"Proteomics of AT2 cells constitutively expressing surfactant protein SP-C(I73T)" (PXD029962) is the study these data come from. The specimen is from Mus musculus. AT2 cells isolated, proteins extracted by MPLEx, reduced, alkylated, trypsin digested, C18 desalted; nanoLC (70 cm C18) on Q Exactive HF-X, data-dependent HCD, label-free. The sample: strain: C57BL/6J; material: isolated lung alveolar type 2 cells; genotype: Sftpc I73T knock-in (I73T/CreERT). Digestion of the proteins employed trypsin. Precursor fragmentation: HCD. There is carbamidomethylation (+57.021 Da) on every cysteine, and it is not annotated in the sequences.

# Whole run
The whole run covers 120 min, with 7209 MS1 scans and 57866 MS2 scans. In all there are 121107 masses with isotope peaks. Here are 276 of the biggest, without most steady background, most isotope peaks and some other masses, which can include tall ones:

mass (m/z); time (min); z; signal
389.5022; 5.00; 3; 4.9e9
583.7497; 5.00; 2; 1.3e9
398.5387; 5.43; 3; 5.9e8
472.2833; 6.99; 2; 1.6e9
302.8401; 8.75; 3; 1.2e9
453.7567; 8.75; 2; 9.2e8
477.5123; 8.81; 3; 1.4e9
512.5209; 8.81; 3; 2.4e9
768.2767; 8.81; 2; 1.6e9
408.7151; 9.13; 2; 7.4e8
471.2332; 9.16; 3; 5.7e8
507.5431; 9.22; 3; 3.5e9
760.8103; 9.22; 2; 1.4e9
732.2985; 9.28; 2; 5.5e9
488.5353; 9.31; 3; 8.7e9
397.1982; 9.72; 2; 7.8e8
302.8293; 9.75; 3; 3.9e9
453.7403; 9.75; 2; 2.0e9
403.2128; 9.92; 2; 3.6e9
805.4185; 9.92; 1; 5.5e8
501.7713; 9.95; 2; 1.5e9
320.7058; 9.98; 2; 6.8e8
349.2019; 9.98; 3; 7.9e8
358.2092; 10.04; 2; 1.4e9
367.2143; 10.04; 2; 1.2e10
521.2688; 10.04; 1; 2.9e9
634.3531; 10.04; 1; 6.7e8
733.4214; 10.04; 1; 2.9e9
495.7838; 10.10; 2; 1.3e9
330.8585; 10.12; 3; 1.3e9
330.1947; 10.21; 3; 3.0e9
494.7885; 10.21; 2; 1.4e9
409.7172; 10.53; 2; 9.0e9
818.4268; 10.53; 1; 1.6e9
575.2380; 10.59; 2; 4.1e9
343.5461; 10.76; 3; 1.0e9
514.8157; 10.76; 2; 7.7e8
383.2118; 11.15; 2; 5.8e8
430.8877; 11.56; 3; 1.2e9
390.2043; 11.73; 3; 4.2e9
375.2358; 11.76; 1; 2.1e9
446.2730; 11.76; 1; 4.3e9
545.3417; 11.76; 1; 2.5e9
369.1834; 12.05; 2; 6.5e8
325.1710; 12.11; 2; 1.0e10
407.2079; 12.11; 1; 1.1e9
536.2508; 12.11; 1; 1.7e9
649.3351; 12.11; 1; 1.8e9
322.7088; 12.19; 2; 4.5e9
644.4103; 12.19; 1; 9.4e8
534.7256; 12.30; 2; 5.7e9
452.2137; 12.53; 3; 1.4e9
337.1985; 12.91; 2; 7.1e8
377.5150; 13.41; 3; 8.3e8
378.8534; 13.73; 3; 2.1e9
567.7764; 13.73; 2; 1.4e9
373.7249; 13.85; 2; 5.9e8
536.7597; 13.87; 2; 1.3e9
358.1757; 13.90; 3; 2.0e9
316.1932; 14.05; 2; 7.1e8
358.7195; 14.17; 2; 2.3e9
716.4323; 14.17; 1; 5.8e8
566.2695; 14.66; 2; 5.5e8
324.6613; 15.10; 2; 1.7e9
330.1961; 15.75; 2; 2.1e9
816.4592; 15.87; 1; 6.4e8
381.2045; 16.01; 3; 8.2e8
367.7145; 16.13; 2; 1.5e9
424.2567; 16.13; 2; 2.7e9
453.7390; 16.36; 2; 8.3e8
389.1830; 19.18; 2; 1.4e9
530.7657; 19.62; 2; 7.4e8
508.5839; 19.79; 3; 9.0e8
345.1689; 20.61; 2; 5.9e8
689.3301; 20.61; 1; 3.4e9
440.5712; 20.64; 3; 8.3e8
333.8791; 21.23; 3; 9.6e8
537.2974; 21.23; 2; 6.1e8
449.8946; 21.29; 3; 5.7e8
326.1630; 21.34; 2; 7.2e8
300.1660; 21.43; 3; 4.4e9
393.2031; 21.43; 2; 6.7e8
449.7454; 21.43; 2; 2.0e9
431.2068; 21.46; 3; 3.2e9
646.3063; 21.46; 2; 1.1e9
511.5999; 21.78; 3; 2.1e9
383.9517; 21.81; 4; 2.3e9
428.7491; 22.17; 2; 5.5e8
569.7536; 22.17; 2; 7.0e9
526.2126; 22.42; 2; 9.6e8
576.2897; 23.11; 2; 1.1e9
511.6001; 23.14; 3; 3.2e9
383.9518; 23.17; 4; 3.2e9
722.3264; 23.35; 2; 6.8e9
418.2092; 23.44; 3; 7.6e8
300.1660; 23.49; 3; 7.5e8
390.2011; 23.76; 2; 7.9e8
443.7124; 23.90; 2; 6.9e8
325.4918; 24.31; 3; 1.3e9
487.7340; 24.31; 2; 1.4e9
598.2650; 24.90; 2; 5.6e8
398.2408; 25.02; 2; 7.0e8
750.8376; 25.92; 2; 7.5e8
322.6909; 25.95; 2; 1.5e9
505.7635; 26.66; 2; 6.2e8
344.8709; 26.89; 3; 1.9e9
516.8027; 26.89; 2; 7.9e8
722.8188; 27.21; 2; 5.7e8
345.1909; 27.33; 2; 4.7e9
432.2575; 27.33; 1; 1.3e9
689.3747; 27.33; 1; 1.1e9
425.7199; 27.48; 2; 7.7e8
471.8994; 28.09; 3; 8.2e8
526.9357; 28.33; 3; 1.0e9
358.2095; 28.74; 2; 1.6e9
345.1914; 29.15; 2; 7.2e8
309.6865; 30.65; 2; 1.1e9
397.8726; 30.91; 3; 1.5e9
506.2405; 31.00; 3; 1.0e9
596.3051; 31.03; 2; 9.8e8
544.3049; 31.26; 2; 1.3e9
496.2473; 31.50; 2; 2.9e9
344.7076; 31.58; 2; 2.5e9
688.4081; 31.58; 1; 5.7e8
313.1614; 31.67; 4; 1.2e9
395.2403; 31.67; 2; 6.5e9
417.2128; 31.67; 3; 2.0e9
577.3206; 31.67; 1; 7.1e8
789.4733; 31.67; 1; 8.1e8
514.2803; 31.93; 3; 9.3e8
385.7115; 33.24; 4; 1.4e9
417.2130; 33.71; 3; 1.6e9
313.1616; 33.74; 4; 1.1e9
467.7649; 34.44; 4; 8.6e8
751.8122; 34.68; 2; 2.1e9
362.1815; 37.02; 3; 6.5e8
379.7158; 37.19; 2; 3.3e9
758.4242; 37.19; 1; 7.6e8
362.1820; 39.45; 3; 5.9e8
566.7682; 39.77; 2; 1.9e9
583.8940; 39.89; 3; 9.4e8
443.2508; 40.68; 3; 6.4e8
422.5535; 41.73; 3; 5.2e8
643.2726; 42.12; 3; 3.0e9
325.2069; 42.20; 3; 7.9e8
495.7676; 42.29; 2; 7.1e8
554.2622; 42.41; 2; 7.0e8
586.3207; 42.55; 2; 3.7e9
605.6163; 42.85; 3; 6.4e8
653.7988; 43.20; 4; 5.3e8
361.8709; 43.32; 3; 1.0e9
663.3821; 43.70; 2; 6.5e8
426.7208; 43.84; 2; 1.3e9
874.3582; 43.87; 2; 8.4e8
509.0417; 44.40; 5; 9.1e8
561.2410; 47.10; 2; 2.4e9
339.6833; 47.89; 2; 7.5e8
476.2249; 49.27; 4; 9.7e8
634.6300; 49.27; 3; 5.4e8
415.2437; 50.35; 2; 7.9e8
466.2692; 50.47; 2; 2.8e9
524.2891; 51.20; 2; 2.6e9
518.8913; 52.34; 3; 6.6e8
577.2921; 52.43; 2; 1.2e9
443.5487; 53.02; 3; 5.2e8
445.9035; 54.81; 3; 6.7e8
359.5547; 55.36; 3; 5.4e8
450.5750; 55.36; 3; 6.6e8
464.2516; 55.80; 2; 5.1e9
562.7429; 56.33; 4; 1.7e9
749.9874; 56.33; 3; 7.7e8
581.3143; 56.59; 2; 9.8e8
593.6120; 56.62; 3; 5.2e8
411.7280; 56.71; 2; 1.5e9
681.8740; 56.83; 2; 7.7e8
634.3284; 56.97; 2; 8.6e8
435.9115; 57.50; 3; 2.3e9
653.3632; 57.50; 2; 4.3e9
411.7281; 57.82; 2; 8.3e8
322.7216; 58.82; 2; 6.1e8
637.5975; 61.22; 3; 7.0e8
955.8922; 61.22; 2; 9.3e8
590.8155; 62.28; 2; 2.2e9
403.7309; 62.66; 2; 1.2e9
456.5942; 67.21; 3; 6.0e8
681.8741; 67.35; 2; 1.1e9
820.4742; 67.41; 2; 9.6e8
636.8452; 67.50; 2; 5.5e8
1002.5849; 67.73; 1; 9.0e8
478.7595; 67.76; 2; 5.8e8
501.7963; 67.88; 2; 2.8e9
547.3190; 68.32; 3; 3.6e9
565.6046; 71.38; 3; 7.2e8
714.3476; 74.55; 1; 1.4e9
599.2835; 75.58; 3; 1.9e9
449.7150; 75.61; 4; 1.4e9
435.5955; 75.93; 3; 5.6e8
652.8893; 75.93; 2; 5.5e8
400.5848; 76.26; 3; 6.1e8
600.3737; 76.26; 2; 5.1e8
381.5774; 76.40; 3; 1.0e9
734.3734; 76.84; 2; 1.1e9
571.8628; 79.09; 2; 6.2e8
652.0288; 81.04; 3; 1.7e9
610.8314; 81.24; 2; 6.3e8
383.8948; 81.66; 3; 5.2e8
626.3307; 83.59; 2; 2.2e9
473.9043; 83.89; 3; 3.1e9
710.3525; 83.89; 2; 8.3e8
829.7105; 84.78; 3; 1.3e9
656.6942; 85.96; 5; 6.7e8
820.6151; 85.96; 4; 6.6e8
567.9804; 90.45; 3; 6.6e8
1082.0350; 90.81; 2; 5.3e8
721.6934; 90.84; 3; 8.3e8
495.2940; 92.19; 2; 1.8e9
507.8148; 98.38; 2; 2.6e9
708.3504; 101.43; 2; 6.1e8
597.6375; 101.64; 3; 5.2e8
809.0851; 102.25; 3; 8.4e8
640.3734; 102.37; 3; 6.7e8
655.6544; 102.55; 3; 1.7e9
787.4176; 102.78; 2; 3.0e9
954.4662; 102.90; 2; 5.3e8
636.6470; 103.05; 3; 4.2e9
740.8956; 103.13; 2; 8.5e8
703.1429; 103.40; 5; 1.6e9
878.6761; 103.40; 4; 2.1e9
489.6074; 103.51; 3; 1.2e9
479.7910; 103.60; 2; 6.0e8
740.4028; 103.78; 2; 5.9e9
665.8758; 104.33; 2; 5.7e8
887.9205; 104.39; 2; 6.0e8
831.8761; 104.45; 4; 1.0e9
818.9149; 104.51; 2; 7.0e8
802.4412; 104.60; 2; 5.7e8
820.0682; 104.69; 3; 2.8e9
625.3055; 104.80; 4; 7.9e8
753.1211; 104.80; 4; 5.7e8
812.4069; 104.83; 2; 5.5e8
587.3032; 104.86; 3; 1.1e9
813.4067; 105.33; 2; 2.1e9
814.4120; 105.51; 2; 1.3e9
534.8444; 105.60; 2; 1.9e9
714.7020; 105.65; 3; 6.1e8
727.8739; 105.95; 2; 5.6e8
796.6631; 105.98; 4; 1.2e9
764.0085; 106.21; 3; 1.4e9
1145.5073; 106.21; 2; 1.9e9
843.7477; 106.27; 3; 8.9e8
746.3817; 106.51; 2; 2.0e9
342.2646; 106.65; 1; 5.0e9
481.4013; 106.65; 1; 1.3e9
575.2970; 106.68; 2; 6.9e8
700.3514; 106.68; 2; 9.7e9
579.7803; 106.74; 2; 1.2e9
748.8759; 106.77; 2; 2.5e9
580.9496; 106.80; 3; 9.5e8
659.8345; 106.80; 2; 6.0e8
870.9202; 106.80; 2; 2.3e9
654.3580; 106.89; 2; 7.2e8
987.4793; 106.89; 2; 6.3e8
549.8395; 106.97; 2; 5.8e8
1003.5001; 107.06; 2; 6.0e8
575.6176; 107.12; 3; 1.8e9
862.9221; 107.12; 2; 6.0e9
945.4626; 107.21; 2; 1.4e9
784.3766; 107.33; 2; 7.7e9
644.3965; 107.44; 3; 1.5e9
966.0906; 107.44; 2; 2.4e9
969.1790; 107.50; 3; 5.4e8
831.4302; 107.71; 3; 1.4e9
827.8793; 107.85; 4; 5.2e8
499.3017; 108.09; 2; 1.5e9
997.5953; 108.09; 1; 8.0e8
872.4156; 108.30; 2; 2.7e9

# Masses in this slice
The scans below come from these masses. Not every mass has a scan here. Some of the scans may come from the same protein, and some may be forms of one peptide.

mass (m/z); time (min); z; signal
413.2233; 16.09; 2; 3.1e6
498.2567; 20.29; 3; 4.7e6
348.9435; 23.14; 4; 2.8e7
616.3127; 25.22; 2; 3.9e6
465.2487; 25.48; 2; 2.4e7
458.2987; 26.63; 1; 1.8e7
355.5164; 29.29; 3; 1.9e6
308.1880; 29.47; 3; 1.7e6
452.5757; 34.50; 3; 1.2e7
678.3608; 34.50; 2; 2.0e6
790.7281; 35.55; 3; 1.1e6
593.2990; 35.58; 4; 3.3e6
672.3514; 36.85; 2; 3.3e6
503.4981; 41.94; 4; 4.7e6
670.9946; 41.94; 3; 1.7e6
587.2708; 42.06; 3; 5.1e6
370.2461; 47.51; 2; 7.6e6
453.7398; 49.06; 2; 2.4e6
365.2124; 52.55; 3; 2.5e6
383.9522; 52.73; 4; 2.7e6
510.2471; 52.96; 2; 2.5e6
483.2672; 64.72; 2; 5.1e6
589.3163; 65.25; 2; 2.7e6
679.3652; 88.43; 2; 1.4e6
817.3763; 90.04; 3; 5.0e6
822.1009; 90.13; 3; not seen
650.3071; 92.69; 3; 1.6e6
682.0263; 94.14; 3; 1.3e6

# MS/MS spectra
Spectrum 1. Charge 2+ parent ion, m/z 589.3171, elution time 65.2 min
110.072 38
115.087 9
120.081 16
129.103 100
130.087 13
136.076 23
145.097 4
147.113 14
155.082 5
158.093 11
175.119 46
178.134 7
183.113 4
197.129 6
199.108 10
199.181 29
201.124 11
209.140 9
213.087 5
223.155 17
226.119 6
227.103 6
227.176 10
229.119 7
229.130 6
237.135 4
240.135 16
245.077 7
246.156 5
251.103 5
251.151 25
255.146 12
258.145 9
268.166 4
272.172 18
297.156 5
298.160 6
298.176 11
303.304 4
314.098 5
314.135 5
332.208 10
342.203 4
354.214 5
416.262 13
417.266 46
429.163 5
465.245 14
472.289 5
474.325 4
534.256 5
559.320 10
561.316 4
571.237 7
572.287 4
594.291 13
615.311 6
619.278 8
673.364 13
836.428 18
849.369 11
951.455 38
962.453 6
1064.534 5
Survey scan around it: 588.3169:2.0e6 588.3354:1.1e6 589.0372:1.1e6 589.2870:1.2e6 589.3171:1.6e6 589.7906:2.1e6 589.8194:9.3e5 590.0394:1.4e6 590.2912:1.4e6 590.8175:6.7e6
Ranked matches:
1. LLDYNSSLPR: 99%
Protein: Rho guanine nucleotide exchange factor 38 (Arhgef38, Q80VK6)
Ions assigned: 136.076 = imm(Y), 158.093 = y1-NH3, 175.119 = y1, 199.181 = a2, 227.176 = b2, 255.146 = y2-NH3, 272.172 = y2, 298.176 = int SLP, 342.203 = b3, 472.289 = y4, 559.320 = y5, 673.364 = y6, 836.428 = y7, 951.455 = y8, 1064.534 = y9

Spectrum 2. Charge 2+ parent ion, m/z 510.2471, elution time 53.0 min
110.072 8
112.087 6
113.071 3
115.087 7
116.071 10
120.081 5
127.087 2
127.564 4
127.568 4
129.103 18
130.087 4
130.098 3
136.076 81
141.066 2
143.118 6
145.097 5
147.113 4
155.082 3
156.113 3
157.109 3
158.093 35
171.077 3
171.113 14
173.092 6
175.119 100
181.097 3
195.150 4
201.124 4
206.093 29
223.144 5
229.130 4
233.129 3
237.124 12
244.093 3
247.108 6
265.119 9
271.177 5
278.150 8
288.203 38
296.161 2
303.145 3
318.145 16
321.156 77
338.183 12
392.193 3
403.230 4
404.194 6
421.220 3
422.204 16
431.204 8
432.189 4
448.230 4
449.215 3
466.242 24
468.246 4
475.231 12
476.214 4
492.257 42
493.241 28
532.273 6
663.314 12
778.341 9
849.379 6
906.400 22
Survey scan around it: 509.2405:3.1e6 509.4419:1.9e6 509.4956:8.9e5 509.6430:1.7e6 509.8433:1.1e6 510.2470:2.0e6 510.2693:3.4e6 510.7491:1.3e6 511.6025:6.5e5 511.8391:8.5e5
Ranked matches:
1. LGADMEDLR: 99%
Protein: Apolipoprotein E (Apoe, P08226)
Ions assigned: 112.087 = imm(R-NH3), 143.118 = a2, 157.109 = y1-H2O, 158.093 = y1-NH3, 171.113 = b2, 175.119 = y1, 244.093 = int GAD, 271.177 = y2-NH3, 288.203 = y2, 403.230 = y3, 532.273 = y4, 663.314 = y5, 778.341 = y6, 849.379 = y7, 906.400 = y8

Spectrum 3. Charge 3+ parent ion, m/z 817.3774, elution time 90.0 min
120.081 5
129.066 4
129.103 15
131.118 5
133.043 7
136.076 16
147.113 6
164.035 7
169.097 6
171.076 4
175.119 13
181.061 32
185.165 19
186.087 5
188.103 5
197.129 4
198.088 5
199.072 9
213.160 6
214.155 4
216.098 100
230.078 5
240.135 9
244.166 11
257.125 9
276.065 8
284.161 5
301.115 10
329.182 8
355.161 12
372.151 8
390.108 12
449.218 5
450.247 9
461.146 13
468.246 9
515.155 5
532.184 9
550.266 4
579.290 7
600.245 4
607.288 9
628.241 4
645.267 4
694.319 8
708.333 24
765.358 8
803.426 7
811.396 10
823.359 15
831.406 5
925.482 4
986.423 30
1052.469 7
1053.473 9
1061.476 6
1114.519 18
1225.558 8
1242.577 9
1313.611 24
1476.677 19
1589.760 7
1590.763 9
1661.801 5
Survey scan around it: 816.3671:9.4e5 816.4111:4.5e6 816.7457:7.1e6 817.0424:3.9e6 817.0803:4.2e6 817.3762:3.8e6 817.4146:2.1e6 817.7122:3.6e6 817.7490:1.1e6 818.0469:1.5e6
Ranked matches:
1. SQICDNAALYAQKYDEEFQR at M+1: 80%
2. SQICDN[Deamidated]AALYAQKYDEEFQR: 10%
Protein: Exportin-2 (Cse1l, Q9ERK4)
Ions assigned under the best match: 120.081 = imm(F), 133.043 = imm(C(cam)), 136.076 = imm(Y), 175.119 = y1, 186.087 = int NA, 188.103 = a2, 198.088 = b2-H2O, 199.072 = b2-NH3, 216.098 = b2, 230.078 = int DN, 257.125 = int NAA, 276.065 = int CD, 301.115 = int DNA, 329.182 = b3, 372.151 = int DNAA, 390.108 = int CDN, 450.247 = y3, 461.146 = int CDNA, 579.290 = y4, 708.333 = y5, 823.359 = y6, 986.423 = y7, 1114.519 = y8, 1225.558 = y9-NH3, 1242.577 = y9, 1313.611 = y10, 1476.677 = y11, 1589.760 = y12, 1590.763 = y12 isotope

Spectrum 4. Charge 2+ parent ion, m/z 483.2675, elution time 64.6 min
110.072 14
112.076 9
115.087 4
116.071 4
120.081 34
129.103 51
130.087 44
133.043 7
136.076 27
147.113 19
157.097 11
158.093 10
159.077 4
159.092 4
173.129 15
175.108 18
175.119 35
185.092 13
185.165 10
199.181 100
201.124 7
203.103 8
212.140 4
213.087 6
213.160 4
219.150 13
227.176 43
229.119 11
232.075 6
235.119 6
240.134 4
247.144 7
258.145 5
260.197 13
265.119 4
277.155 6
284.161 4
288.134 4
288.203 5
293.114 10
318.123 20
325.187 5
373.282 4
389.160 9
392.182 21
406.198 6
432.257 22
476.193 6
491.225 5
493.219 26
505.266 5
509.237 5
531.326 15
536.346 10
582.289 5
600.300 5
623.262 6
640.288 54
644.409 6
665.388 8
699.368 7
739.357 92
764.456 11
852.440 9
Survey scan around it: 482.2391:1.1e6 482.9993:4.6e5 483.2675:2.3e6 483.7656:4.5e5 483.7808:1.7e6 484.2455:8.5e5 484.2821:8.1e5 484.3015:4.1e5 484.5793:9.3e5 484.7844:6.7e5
Ranked matches:
1. IIVFSACR: 99%
Protein: Rho GTPase-activating protein 1 (Arhgap1, Q5FWK3)
Ions assigned: 120.081 = imm(F), 133.043 = imm(C(cam)), 158.093 = y1-NH3, 159.077 = int SA, 175.119 = y1, 185.165 = int IV-CO, 199.181 = a2, 213.160 = int IV, 219.150 = int VF-CO, 227.176 = b2, 232.075 = int AC, 247.144 = int VF, 318.123 = y2-NH3, 389.160 = y3-NH3, 476.193 = y4-NH3, 493.219 = y4, 623.262 = y5-NH3, 640.288 = y5, 739.357 = y6, 852.440 = y7

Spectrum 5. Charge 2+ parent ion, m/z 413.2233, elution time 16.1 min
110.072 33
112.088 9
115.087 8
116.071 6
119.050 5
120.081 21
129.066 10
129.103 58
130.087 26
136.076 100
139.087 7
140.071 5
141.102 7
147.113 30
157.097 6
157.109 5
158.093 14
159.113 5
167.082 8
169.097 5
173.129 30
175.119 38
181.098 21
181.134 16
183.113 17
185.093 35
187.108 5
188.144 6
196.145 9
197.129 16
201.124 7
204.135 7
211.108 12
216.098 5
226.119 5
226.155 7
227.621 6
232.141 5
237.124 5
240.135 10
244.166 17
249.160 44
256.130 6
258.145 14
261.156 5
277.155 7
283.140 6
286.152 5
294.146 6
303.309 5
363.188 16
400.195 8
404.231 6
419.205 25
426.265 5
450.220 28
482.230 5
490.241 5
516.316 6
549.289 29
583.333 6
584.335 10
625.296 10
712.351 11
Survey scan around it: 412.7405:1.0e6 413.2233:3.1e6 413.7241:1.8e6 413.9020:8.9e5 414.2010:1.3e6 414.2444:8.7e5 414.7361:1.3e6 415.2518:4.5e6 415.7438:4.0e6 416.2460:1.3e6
Ranked matches:
1. LYVSSEK: 99%
Protein: GTPase-activating protein and VPS9 domain-containing protein 1 (Gapvd1, Q6PAR5)
Ions assigned: 129.103 = y1-H2O, 130.087 = y1-NH3, 136.076 = imm(Y), 147.113 = y1, 249.160 = a2, 258.145 = y2-H2O, 277.155 = b2, 363.188 = y3, 450.220 = y4, 549.289 = y5, 712.351 = y6

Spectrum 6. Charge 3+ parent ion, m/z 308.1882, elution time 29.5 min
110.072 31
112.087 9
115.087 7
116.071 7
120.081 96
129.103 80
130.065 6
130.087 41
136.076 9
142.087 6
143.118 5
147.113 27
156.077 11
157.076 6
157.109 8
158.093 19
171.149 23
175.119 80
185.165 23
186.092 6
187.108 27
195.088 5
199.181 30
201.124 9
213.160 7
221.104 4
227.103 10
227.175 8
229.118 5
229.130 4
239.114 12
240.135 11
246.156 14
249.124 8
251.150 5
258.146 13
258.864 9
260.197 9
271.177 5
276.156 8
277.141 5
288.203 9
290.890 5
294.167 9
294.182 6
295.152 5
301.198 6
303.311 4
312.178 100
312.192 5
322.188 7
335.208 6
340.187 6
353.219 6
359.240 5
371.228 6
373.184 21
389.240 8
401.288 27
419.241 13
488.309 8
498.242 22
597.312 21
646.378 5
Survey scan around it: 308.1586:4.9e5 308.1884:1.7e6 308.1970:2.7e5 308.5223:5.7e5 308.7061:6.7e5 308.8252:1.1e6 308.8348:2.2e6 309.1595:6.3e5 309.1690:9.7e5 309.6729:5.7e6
Ranked matches:
1. LLVVADHR: 99%
Protein: Disintegrin and metalloproteinase domain-containing protein 17 (Adam17, Q9Z0F8)
Ions assigned: 110.072 = imm(H), 112.087 = imm(R-NH3), 157.109 = y1-H2O, 158.093 = y1-NH3, 175.119 = y1, 199.181 = a2, 227.175 = b2, 294.167 = y2-H2O, 295.152 = y2-NH3, 312.178 = y2, 498.242 = y4, 597.312 = y5

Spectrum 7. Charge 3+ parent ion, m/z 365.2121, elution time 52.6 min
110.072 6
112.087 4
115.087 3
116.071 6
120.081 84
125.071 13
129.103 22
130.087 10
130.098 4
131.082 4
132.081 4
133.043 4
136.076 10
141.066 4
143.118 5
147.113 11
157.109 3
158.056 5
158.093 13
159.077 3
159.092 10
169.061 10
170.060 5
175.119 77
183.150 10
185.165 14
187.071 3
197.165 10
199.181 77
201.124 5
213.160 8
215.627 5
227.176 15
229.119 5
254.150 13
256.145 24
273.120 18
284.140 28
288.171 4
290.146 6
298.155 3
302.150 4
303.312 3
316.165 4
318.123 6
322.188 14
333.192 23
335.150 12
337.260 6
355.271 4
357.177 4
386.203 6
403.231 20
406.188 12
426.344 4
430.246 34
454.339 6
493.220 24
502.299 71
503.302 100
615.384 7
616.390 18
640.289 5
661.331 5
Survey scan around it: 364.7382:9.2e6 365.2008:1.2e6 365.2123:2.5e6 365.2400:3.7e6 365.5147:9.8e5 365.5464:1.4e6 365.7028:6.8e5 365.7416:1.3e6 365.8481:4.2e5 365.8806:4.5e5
Against scan 4, this peptide measures about 128.09 Da heavier. Recurring here: scan 4's y1, y4 and y5. Shifted by that mass: scan 4's b2 to 355.271 (b3 here).
Ranked matches:
1. KIIVFSACR: 99%
Protein: Rho GTPase-activating protein 1 (Arhgap1, Q5FWK3)
Ions assigned: 112.087 = imm(R-NH3), 120.081 = imm(F), 133.043 = imm(C(cam)), 157.109 = y1-H2O, 158.093 = y1-NH3, 175.119 = y1, 318.123 = y2-NH3, 335.150 = y2, 337.260 = b3-H2O, 355.271 = b3, 406.188 = y3, 426.344 = a4, 454.339 = b4, 493.220 = y4, 640.289 = y5

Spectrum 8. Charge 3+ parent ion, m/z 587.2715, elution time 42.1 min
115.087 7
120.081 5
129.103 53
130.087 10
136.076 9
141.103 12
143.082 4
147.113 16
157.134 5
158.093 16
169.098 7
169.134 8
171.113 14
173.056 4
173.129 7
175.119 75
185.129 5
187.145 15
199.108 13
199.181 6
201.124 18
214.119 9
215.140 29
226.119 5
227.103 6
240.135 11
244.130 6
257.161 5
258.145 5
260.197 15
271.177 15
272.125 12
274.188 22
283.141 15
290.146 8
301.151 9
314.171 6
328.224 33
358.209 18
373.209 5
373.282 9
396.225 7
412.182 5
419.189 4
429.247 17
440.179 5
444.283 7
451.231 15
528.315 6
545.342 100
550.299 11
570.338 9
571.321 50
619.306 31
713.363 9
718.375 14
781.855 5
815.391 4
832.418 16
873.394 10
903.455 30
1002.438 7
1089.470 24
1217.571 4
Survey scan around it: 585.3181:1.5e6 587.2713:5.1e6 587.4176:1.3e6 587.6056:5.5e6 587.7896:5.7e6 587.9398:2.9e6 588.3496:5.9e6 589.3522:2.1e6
Ranked matches:
1. TPASGEKSECYVFER: 99%
Protein: Potassium channel regulatory protein (Kcnrg, Q2TUM3)
Ions assigned: 120.081 = imm(F), 136.076 = imm(Y), 158.093 = y1-NH3, 171.113 = a2, 175.119 = y1, 199.108 = b2, 226.119 = y3 2+, 451.231 = y3, 550.299 = y4, 713.363 = y5, 873.394 = y6, 1002.438 = y7, 1089.470 = y8, 1217.571 = y9

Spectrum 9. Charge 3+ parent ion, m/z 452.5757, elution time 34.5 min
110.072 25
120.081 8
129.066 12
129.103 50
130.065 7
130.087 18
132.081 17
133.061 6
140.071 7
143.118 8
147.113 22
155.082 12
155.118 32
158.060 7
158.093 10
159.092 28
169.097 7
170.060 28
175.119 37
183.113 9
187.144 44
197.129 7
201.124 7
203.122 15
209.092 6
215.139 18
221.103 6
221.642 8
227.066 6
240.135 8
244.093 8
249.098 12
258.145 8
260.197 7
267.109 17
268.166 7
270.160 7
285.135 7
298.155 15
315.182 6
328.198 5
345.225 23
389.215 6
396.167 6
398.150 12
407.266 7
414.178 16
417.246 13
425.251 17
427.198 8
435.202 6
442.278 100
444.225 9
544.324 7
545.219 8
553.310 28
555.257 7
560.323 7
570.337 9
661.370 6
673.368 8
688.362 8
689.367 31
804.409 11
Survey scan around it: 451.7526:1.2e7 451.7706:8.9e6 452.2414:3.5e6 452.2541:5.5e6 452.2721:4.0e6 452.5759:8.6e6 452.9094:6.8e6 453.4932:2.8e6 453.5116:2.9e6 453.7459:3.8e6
Ranked matches:
1. WKEVQDQPGLR: 99%
Protein: GDH/6PGL endoplasmic bifunctional protein (H6pd, Q8CFX1)
Ions assigned: 158.093 = b2 2+, 159.092 = imm(W), 175.119 = y1, 221.642 = y4 2+, 268.166 = int PGL, 298.155 = b2-NH3, 315.182 = b2, 328.198 = y3-NH3, 345.225 = y3, 425.251 = y4-NH3, 427.198 = b3-NH3, 442.278 = y4, 444.225 = b3, 553.310 = y5-NH3, 570.337 = y5

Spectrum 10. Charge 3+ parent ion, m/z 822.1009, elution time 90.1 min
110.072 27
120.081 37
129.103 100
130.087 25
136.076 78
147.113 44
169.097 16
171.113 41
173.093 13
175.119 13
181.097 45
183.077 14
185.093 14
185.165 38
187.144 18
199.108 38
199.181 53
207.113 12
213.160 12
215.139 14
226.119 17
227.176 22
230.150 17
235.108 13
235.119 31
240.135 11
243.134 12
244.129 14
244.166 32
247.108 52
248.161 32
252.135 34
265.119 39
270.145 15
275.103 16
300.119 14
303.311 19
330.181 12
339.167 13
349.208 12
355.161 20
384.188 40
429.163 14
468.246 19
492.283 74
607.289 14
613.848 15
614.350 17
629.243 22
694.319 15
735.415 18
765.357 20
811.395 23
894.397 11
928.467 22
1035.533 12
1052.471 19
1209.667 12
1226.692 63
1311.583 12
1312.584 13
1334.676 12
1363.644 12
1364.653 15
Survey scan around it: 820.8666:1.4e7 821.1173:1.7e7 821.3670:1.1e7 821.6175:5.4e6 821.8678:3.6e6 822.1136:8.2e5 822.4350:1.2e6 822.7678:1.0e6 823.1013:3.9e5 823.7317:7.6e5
Ranked matches:
1. LLPTANPSDEAEPPGRVEVPFTK: 90%
Protein: Stathmin domain-containing protein 1 (Stmnd1, Q6P3A1)
Ions assigned: 120.081 = imm(F), 129.103 = y1-H2O, 130.087 = y1-NH3, 147.113 = y1, 199.181 = a2, 227.176 = b2, 230.150 = y2-H2O, 248.161 = y2, 252.135 = int PPG, 270.145 = int PTA, 300.119 = int PSD, 384.188 = int PTAN, 429.163 = int PSDE, 492.283 = y4, 613.848 = y11 2+, 614.350 = y11 2+ isotope, 629.243 = int PSDEAE, 928.467 = b18-H2O 2+, 1035.533 = b20 2+, 1209.667 = y11-NH3, 1226.692 = y11

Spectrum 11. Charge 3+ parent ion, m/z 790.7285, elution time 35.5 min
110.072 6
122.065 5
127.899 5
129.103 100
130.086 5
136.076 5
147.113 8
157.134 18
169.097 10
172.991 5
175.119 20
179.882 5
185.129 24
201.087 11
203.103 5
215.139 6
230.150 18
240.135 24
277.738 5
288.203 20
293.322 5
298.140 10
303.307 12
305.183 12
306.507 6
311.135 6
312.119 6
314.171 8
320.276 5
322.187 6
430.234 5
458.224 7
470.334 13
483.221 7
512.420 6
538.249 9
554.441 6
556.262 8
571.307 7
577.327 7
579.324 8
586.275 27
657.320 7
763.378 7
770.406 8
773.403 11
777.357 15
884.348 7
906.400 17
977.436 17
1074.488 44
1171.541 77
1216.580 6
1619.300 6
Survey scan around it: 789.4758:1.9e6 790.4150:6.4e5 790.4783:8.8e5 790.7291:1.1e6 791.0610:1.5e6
Ranked matches:
1. LAEKEQAEATKPPAEACEELR: 99%
Protein: Ankycorbin (Rai14, Q9EP71)
Ions assigned: 157.134 = a2, 169.097 = int PA, 175.119 = y1, 185.129 = b2, 201.087 = int AE, 230.150 = int TK, 288.203 = y2, 298.140 = int PAE, 314.171 = b3, 458.224 = int AEKE, 571.307 = b5, 586.275 = y10 2+, 770.406 = b7, 777.357 = y6, 906.400 = y7, 977.436 = y8, 1074.488 = y9, 1171.541 = y10

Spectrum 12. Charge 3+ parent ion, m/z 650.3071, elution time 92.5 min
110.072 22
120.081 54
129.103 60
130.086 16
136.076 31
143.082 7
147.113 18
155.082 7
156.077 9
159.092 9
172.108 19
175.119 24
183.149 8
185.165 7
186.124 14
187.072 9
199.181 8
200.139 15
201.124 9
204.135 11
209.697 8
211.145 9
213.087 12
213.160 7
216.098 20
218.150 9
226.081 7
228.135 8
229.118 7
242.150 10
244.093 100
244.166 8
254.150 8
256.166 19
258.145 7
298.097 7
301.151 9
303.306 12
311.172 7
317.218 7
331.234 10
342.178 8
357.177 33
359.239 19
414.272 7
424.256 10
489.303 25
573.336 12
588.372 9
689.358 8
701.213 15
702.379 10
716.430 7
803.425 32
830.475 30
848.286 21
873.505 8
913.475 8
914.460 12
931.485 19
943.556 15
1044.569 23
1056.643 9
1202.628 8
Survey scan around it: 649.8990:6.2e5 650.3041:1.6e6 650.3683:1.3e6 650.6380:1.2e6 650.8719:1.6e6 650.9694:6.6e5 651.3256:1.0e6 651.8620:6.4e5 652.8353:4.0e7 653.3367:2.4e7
Ranked matches:
1. CHGCGEFVEGEVVTALGK: 90%
Protein: Actin-binding LIM protein 1 (Ablim1, Q8K4G5)
Ions assigned: 110.072 = imm(H), 120.081 = imm(F), 129.103 = y1-H2O, 130.086 = y1-NH3, 147.113 = y1, 186.124 = y2-H2O, 204.135 = y2, 242.150 = int ALG, 298.097 = b2, 317.218 = y3, 489.303 = y5, 588.372 = y6, 701.213 = b6, 848.286 = b7, 873.505 = y9

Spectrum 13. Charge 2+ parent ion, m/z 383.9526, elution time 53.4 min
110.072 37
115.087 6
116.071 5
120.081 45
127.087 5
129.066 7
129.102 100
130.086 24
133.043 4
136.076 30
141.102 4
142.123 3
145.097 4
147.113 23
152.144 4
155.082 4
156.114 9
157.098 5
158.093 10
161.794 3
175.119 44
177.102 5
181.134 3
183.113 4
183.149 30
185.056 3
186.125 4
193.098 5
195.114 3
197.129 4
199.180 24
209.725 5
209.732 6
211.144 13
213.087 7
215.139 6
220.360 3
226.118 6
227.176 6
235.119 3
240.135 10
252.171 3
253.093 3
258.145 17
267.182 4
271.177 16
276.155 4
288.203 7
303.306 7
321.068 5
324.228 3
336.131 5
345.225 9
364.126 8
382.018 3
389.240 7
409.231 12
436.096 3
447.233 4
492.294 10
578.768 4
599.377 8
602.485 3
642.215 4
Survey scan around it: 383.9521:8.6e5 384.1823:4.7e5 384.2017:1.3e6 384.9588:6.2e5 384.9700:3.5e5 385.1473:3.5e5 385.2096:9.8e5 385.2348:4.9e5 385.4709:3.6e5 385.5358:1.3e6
Ranked matches: unknown

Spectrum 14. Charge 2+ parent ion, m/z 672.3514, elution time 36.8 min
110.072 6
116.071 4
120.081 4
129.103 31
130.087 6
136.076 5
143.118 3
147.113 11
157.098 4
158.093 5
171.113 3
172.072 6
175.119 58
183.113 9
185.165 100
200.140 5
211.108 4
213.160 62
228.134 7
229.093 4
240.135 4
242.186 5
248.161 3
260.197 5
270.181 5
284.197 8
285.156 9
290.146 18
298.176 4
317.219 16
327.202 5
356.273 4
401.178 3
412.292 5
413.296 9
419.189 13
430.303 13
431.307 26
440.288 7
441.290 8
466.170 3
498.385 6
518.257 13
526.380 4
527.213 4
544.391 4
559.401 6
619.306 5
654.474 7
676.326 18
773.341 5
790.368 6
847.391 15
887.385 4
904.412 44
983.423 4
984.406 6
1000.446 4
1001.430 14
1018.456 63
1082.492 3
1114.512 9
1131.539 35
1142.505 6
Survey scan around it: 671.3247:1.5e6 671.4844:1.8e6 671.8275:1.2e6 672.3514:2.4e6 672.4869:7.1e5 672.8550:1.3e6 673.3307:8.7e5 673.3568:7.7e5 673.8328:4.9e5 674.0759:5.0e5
Ranked matches:
1. LVINGGNGTVEDR: 99%
Protein: CD44 antigen (Cd44, P15379)
Ions assigned: 158.093 = y1-NH3, 172.072 = int NG, 175.119 = y1, 185.165 = a2, 200.140 = int IN-CO, 213.160 = b2, 228.134 = int IN, 229.093 = int NGG, 285.156 = int ING, 290.146 = y2, 327.202 = int VIN, 401.178 = y3-H2O, 412.292 = a4, 419.189 = y3, 440.288 = b4, 518.257 = y4, 619.306 = y5, 676.326 = y6, 773.341 = y7-NH3, 790.368 = y7, 847.391 = y8, 887.385 = y9-NH3, 904.412 = y9, 1000.446 = y10-H2O, 1001.430 = y10-NH3, 1018.456 = y10, 1114.512 = y11-NH3, 1131.539 = y11

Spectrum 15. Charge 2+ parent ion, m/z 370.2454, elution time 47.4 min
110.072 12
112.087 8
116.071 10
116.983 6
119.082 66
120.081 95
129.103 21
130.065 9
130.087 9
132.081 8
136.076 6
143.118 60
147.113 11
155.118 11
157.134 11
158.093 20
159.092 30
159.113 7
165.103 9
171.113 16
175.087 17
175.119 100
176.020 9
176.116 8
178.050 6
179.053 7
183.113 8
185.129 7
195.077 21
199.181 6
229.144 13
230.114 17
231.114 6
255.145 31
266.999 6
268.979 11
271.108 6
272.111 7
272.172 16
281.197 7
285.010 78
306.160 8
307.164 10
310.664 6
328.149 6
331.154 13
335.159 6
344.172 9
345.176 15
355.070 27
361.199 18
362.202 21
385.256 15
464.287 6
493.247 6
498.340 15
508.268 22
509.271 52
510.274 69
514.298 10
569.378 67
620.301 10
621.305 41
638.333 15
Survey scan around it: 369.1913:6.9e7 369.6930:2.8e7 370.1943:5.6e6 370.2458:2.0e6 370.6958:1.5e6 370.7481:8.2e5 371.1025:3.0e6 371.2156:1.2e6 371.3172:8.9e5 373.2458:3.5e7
Ranked matches:
1. AVAIIPR: 98%
Protein: Radial spoke head protein 9 homolog (Rsph9, Q9D9V4)
Ions assigned: 112.087 = imm(R-NH3), 143.118 = a2, 158.093 = y1-NH3, 171.113 = b2, 175.119 = y1, 255.145 = y2-NH3, 272.172 = y2, 385.256 = y3, 498.340 = y4, 569.378 = y5

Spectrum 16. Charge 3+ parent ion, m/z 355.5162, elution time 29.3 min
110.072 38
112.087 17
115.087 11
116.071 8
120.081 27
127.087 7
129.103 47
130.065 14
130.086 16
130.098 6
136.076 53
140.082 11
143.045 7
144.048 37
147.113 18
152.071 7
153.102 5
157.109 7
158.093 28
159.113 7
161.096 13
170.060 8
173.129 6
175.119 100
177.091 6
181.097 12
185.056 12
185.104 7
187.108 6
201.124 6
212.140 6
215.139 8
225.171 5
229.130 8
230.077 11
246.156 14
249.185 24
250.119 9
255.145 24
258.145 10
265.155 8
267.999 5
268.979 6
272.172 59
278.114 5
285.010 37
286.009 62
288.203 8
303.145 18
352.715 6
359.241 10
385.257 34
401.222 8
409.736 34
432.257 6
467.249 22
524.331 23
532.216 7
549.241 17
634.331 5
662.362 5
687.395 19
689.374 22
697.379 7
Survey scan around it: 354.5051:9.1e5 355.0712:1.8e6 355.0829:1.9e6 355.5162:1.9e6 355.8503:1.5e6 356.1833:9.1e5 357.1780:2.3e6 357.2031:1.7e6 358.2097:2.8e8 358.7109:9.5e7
Ranked matches:
1. MDNYRIPR: 98%
Protein: Peroxisomal acyl-coenzyme A oxidase 1 (Acox1, Q9R0H0)
Ions assigned: 112.087 = imm(R-NH3), 136.076 = imm(Y), 157.109 = y1-H2O, 158.093 = y1-NH3, 175.119 = y1, 255.145 = y2-NH3, 272.172 = y2, 352.715 = y5 2+, 385.257 = y3, 401.222 = y6-NH3 2+, 409.736 = y6 2+, 467.249 = y7 2+, 524.331 = y4-NH3, 549.241 = int DNYR, 687.395 = y5-NH3

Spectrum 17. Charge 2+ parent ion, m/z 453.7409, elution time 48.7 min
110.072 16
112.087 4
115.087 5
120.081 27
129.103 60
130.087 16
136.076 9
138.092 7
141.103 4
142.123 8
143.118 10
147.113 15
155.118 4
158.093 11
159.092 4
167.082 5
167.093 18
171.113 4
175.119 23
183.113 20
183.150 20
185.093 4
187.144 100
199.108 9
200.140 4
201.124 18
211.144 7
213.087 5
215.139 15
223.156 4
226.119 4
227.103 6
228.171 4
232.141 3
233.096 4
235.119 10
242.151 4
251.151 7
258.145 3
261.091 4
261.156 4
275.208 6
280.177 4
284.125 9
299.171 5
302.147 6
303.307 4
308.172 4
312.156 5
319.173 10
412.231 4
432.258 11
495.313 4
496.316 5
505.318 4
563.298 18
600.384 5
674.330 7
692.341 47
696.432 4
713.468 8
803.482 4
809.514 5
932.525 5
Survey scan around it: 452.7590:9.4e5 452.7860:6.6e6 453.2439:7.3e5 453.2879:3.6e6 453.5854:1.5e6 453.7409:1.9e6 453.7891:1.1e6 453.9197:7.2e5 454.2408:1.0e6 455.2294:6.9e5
Ranked matches:
1. TIEMLSGR: 99%
Protein: Potassium channel regulatory protein (Kcnrg, Q2TUM3)
Ions assigned: 112.087 = imm(R-NH3), 158.093 = y1-NH3, 175.119 = y1, 187.144 = a2, 215.139 = b2, 232.141 = y2, 258.145 = int LSG, 302.147 = y3-NH3, 319.173 = y3, 432.258 = y4, 563.298 = y5, 674.330 = y6-H2O, 692.341 = y6

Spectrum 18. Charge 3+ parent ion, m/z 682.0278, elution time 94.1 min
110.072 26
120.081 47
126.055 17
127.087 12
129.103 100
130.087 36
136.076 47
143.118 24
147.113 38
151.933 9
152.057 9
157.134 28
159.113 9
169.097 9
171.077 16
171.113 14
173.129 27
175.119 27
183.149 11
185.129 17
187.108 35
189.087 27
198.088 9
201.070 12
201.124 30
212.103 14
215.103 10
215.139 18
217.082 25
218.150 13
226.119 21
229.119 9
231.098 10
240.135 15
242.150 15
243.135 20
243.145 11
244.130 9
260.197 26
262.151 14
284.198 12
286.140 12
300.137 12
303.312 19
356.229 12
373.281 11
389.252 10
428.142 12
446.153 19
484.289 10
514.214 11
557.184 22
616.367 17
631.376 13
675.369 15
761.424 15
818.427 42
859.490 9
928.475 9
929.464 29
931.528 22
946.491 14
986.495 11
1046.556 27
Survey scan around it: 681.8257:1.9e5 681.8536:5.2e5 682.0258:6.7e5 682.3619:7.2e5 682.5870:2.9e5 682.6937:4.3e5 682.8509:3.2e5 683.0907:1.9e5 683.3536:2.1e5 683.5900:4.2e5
Ranked matches:
1. NKIQSELDGLQSDNEILK: 99%
Protein: Centrosomal protein of 83 kDa (Cep83, Q9D5R3)
Ions assigned: 129.103 = y1-H2O, 130.087 = y1-NH3, 147.113 = y1, 226.119 = b2-NH3, 243.145 = b2, 260.197 = y2, 286.140 = int LDG, 356.229 = b3, 373.281 = y3, 446.153 = int SDNE, 484.289 = b4, 616.367 = y5, 818.427 = y7, 928.475 = b8, 929.464 = y8-NH3, 946.491 = y8

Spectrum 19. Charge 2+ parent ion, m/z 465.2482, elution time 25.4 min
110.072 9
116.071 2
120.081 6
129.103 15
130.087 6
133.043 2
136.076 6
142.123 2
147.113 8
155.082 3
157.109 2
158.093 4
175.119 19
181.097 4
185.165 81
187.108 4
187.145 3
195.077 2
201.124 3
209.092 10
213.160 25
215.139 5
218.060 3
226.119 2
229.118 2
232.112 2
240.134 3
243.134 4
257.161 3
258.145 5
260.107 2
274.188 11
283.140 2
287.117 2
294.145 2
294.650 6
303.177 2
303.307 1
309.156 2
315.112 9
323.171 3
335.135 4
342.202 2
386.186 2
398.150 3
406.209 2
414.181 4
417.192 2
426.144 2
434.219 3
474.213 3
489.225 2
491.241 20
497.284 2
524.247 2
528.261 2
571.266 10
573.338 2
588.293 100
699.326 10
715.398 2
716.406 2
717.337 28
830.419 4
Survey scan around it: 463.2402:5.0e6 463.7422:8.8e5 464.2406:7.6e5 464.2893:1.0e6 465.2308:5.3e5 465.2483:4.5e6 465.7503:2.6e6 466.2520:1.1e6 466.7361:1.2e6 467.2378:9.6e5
Ranked matches:
1. VIEPGCVR: 99%
Protein: DnaJ homolog subfamily A member 2 (Dnaja2, Q9QYJ0)
Ions assigned: 133.043 = imm(C(cam)), 155.082 = int PG, 157.109 = y1-H2O, 158.093 = y1-NH3, 175.119 = y1, 185.165 = a2, 213.160 = b2, 215.139 = int IE-CO, 218.060 = int GC, 232.112 = int CV-CO, 243.134 = int IE, 257.161 = y2-NH3, 260.107 = int CV, 274.188 = y2, 294.650 = y5 2+, 315.112 = int PGC, 342.202 = b3, 414.181 = int PGCV, 417.192 = y3-NH3, 434.219 = y3, 474.213 = y4-NH3, 491.241 = y4, 571.266 = y5-NH3, 588.293 = y5, 699.326 = y6-H2O, 717.337 = y6, 830.419 = y7

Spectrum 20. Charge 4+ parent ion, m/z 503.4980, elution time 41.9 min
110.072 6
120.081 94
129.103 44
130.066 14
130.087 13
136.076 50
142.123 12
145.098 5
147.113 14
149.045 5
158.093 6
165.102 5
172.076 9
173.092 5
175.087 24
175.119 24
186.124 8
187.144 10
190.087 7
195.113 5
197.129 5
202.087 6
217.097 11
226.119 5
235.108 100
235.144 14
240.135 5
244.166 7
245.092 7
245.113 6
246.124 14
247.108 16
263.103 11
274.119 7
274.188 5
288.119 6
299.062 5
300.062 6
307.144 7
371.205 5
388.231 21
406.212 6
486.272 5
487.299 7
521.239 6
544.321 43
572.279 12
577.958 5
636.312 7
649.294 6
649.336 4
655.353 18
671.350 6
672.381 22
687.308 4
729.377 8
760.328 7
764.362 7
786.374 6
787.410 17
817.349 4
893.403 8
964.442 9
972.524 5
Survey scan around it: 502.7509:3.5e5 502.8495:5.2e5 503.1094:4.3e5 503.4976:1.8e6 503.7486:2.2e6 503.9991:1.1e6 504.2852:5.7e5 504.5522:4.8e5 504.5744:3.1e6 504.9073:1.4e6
Ranked matches:
1. DFQYVDRDGKDQGVNVR: 99%
Protein: Epsin-1 (Epn1, Q80VP1)
Ions assigned: 120.081 = imm(F), 136.076 = imm(Y), 158.093 = y1-NH3, 175.119 = y1, 186.124 = int GK, 235.108 = a2, 245.092 = b2-H2O, 263.103 = b2, 274.188 = y2, 371.205 = y3-NH3, 388.231 = y3, 487.299 = y4, 544.321 = y5, 655.353 = y6-NH3, 672.381 = y6, 729.377 = y13 2+, 787.410 = y7, 972.524 = y9

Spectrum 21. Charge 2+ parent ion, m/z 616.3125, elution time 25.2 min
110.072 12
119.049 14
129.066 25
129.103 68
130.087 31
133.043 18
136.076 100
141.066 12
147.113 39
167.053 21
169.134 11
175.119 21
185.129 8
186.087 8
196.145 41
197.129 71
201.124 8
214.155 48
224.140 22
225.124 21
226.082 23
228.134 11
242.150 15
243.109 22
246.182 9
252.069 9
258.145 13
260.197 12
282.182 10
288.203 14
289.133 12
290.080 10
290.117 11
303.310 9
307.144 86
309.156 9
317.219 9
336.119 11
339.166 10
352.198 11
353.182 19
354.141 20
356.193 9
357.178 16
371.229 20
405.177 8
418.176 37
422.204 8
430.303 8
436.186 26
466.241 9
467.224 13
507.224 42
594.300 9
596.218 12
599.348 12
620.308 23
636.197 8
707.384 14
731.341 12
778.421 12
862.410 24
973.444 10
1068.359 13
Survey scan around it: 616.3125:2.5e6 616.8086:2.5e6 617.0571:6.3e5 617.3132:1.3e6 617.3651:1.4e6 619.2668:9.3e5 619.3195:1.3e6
Ranked matches:
1. QLQNQLAECK: 99%
Protein: Ankycorbin (Rai14, Q9EP71)
Ions assigned: 129.103 = y1-H2O, 130.087 = y1-NH3, 133.043 = imm(C(cam)), 147.113 = y1, 185.129 = int LA, 214.155 = a2, 224.140 = b2-H2O, 225.124 = b2-NH3, 242.150 = b2, 243.109 = int QN, 289.133 = y2-H2O, 290.080 = int EC, 290.117 = y2-NH3, 307.144 = y2, 352.198 = b3-H2O, 353.182 = b3-NH3, 356.193 = int LQN, 418.176 = y3-H2O, 436.186 = y3, 466.241 = b4-H2O, 467.224 = b4-NH3, 507.224 = y4, 594.300 = b5-H2O, 620.308 = y5, 707.384 = b6-H2O, 731.341 = y6-NH3, 778.421 = b7-H2O, 862.410 = y7, 973.444 = y8-NH3

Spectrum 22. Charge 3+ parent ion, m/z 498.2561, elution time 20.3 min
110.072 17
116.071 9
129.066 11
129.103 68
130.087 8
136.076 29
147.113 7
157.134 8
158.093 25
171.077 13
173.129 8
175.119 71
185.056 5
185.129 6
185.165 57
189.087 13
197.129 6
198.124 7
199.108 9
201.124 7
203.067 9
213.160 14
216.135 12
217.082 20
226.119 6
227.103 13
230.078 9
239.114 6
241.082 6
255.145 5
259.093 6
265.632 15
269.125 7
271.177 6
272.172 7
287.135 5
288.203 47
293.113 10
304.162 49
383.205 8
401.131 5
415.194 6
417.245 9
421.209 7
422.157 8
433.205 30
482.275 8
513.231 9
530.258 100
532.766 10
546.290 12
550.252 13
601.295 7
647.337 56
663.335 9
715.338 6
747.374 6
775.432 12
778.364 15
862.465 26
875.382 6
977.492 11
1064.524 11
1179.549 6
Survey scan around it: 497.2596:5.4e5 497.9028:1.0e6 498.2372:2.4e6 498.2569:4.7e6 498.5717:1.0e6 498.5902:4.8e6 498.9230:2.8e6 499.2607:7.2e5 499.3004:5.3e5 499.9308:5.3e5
Ranked matches:
1. IVTDSDSKTEELR: 99%
Protein: STE20-like serine/threonine-protein kinase (Slk, O54988)
Ions assigned: 158.093 = y1-NH3, 175.119 = y1, 185.165 = a2, 213.160 = b2, 271.177 = y2-NH3, 288.203 = y2, 417.245 = y3, 532.766 = y9 2+, 546.290 = y4, 647.337 = y5, 775.432 = y6, 862.465 = y7, 977.492 = y8, 1064.524 = y9, 1179.549 = y10

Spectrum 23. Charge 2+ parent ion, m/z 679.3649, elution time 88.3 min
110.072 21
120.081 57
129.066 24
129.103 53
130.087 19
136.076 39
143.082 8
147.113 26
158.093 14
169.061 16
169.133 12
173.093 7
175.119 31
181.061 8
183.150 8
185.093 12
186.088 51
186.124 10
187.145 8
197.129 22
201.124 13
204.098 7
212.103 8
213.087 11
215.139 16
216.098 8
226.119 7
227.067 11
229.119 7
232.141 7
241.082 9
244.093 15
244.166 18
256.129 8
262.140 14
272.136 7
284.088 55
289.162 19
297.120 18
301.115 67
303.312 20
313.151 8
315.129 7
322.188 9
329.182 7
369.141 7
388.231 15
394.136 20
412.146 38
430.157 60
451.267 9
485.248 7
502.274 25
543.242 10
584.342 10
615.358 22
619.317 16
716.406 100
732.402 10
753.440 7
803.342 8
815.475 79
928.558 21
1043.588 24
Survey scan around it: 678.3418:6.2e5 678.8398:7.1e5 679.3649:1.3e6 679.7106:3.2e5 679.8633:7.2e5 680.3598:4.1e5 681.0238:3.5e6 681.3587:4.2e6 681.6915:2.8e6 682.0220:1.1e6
Ranked matches:
1. [Acetyl]-SGQDLVTLNVGGR: 90%
Protein: Potassium channel regulatory protein (Kcnrg, Q2TUM3)
Ions assigned: 158.093 = y1-NH3, 169.061 = b2-H2O, 175.119 = y1, 232.141 = y2, 272.136 = y3-NH3, 289.162 = y3, 297.120 = b3-H2O, 301.115 = int GQD, 315.129 = b3, 329.182 = int TLN, 388.231 = y4, 412.146 = b4-H2O, 430.157 = b4, 485.248 = y5-NH3, 502.274 = y5, 543.242 = b5, 615.358 = y6, 716.406 = y7, 815.475 = y8, 928.558 = y9, 1043.588 = y10

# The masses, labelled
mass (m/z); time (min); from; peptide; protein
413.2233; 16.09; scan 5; LYVSSEK; Gapvd1
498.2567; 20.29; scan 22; IVTDSDSKTEELR; Slk
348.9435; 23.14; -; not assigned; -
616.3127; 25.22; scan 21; QLQNQLAECK; Rai14
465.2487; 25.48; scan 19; VIEPGCVR; Dnaja2
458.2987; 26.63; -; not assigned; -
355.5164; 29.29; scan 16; MDNYRIPR; Acox1
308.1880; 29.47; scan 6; LLVVADHR; Adam17
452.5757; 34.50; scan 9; WKEVQDQPGLR; H6pd
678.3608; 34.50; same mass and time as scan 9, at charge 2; WKEVQDQPGLR; H6pd
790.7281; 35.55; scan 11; LAEKEQAEATKPPAEACEELR; Rai14
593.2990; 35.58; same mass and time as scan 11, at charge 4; LAEKEQAEATKPPAEACEELR; Rai14
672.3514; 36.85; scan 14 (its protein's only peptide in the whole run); LVINGGNGTVEDR; Cd44 (rests on one peptide)
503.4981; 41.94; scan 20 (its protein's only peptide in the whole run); DFQYVDRDGKDQGVNVR; Epn1 (rests on one peptide)
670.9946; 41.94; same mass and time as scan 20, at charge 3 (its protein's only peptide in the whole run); DFQYVDRDGKDQGVNVR; Epn1 (rests on one peptide)
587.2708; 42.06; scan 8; TPASGEKSECYVFER; Kcnrg
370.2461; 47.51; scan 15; AVAIIPR; Rsph9
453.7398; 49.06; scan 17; TIEMLSGR; Kcnrg
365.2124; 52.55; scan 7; KIIVFSACR; Arhgap1
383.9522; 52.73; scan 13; not assigned; -
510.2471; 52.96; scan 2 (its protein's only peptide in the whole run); LGADMEDLR; Apoe (rests on one peptide)
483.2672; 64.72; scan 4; IIVFSACR; Arhgap1
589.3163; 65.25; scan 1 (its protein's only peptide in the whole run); LLDYNSSLPR; Arhgef38 (rests on one peptide)
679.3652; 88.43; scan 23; [Acetyl]-SGQDLVTLNVGGR; Kcnrg
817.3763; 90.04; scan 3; SQICDNAALYAQKYDEEFQR at M+1 (uncertain); Cse1l
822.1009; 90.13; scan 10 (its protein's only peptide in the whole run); LLPTANPSDEAEPPGRVEVPFTK; Stmnd1 (rests on one peptide)
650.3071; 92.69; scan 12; CHGCGEFVEGEVVTALGK; Ablim1
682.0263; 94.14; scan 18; NKIQSELDGLQSDNEILK; Cep83

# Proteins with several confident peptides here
- Scans 4 and 7: 2 peptides of Rho GTPase-activating protein 1 (Arhgap1, Q5FWK3). These scans cover residues 84-92 of its 439 residues.
- Scans 8, 17 and 23: 3 peptides of Potassium channel regulatory protein (Kcnrg, Q2TUM3). These scans cover residues 2-14, 132-139 and 224-238 of its 264 residues.
- Scans 11 and 21: 2 peptides of Ankycorbin (Rai14, Q9EP71). These scans cover residues 560-580 and 926-935 of its 979 residues.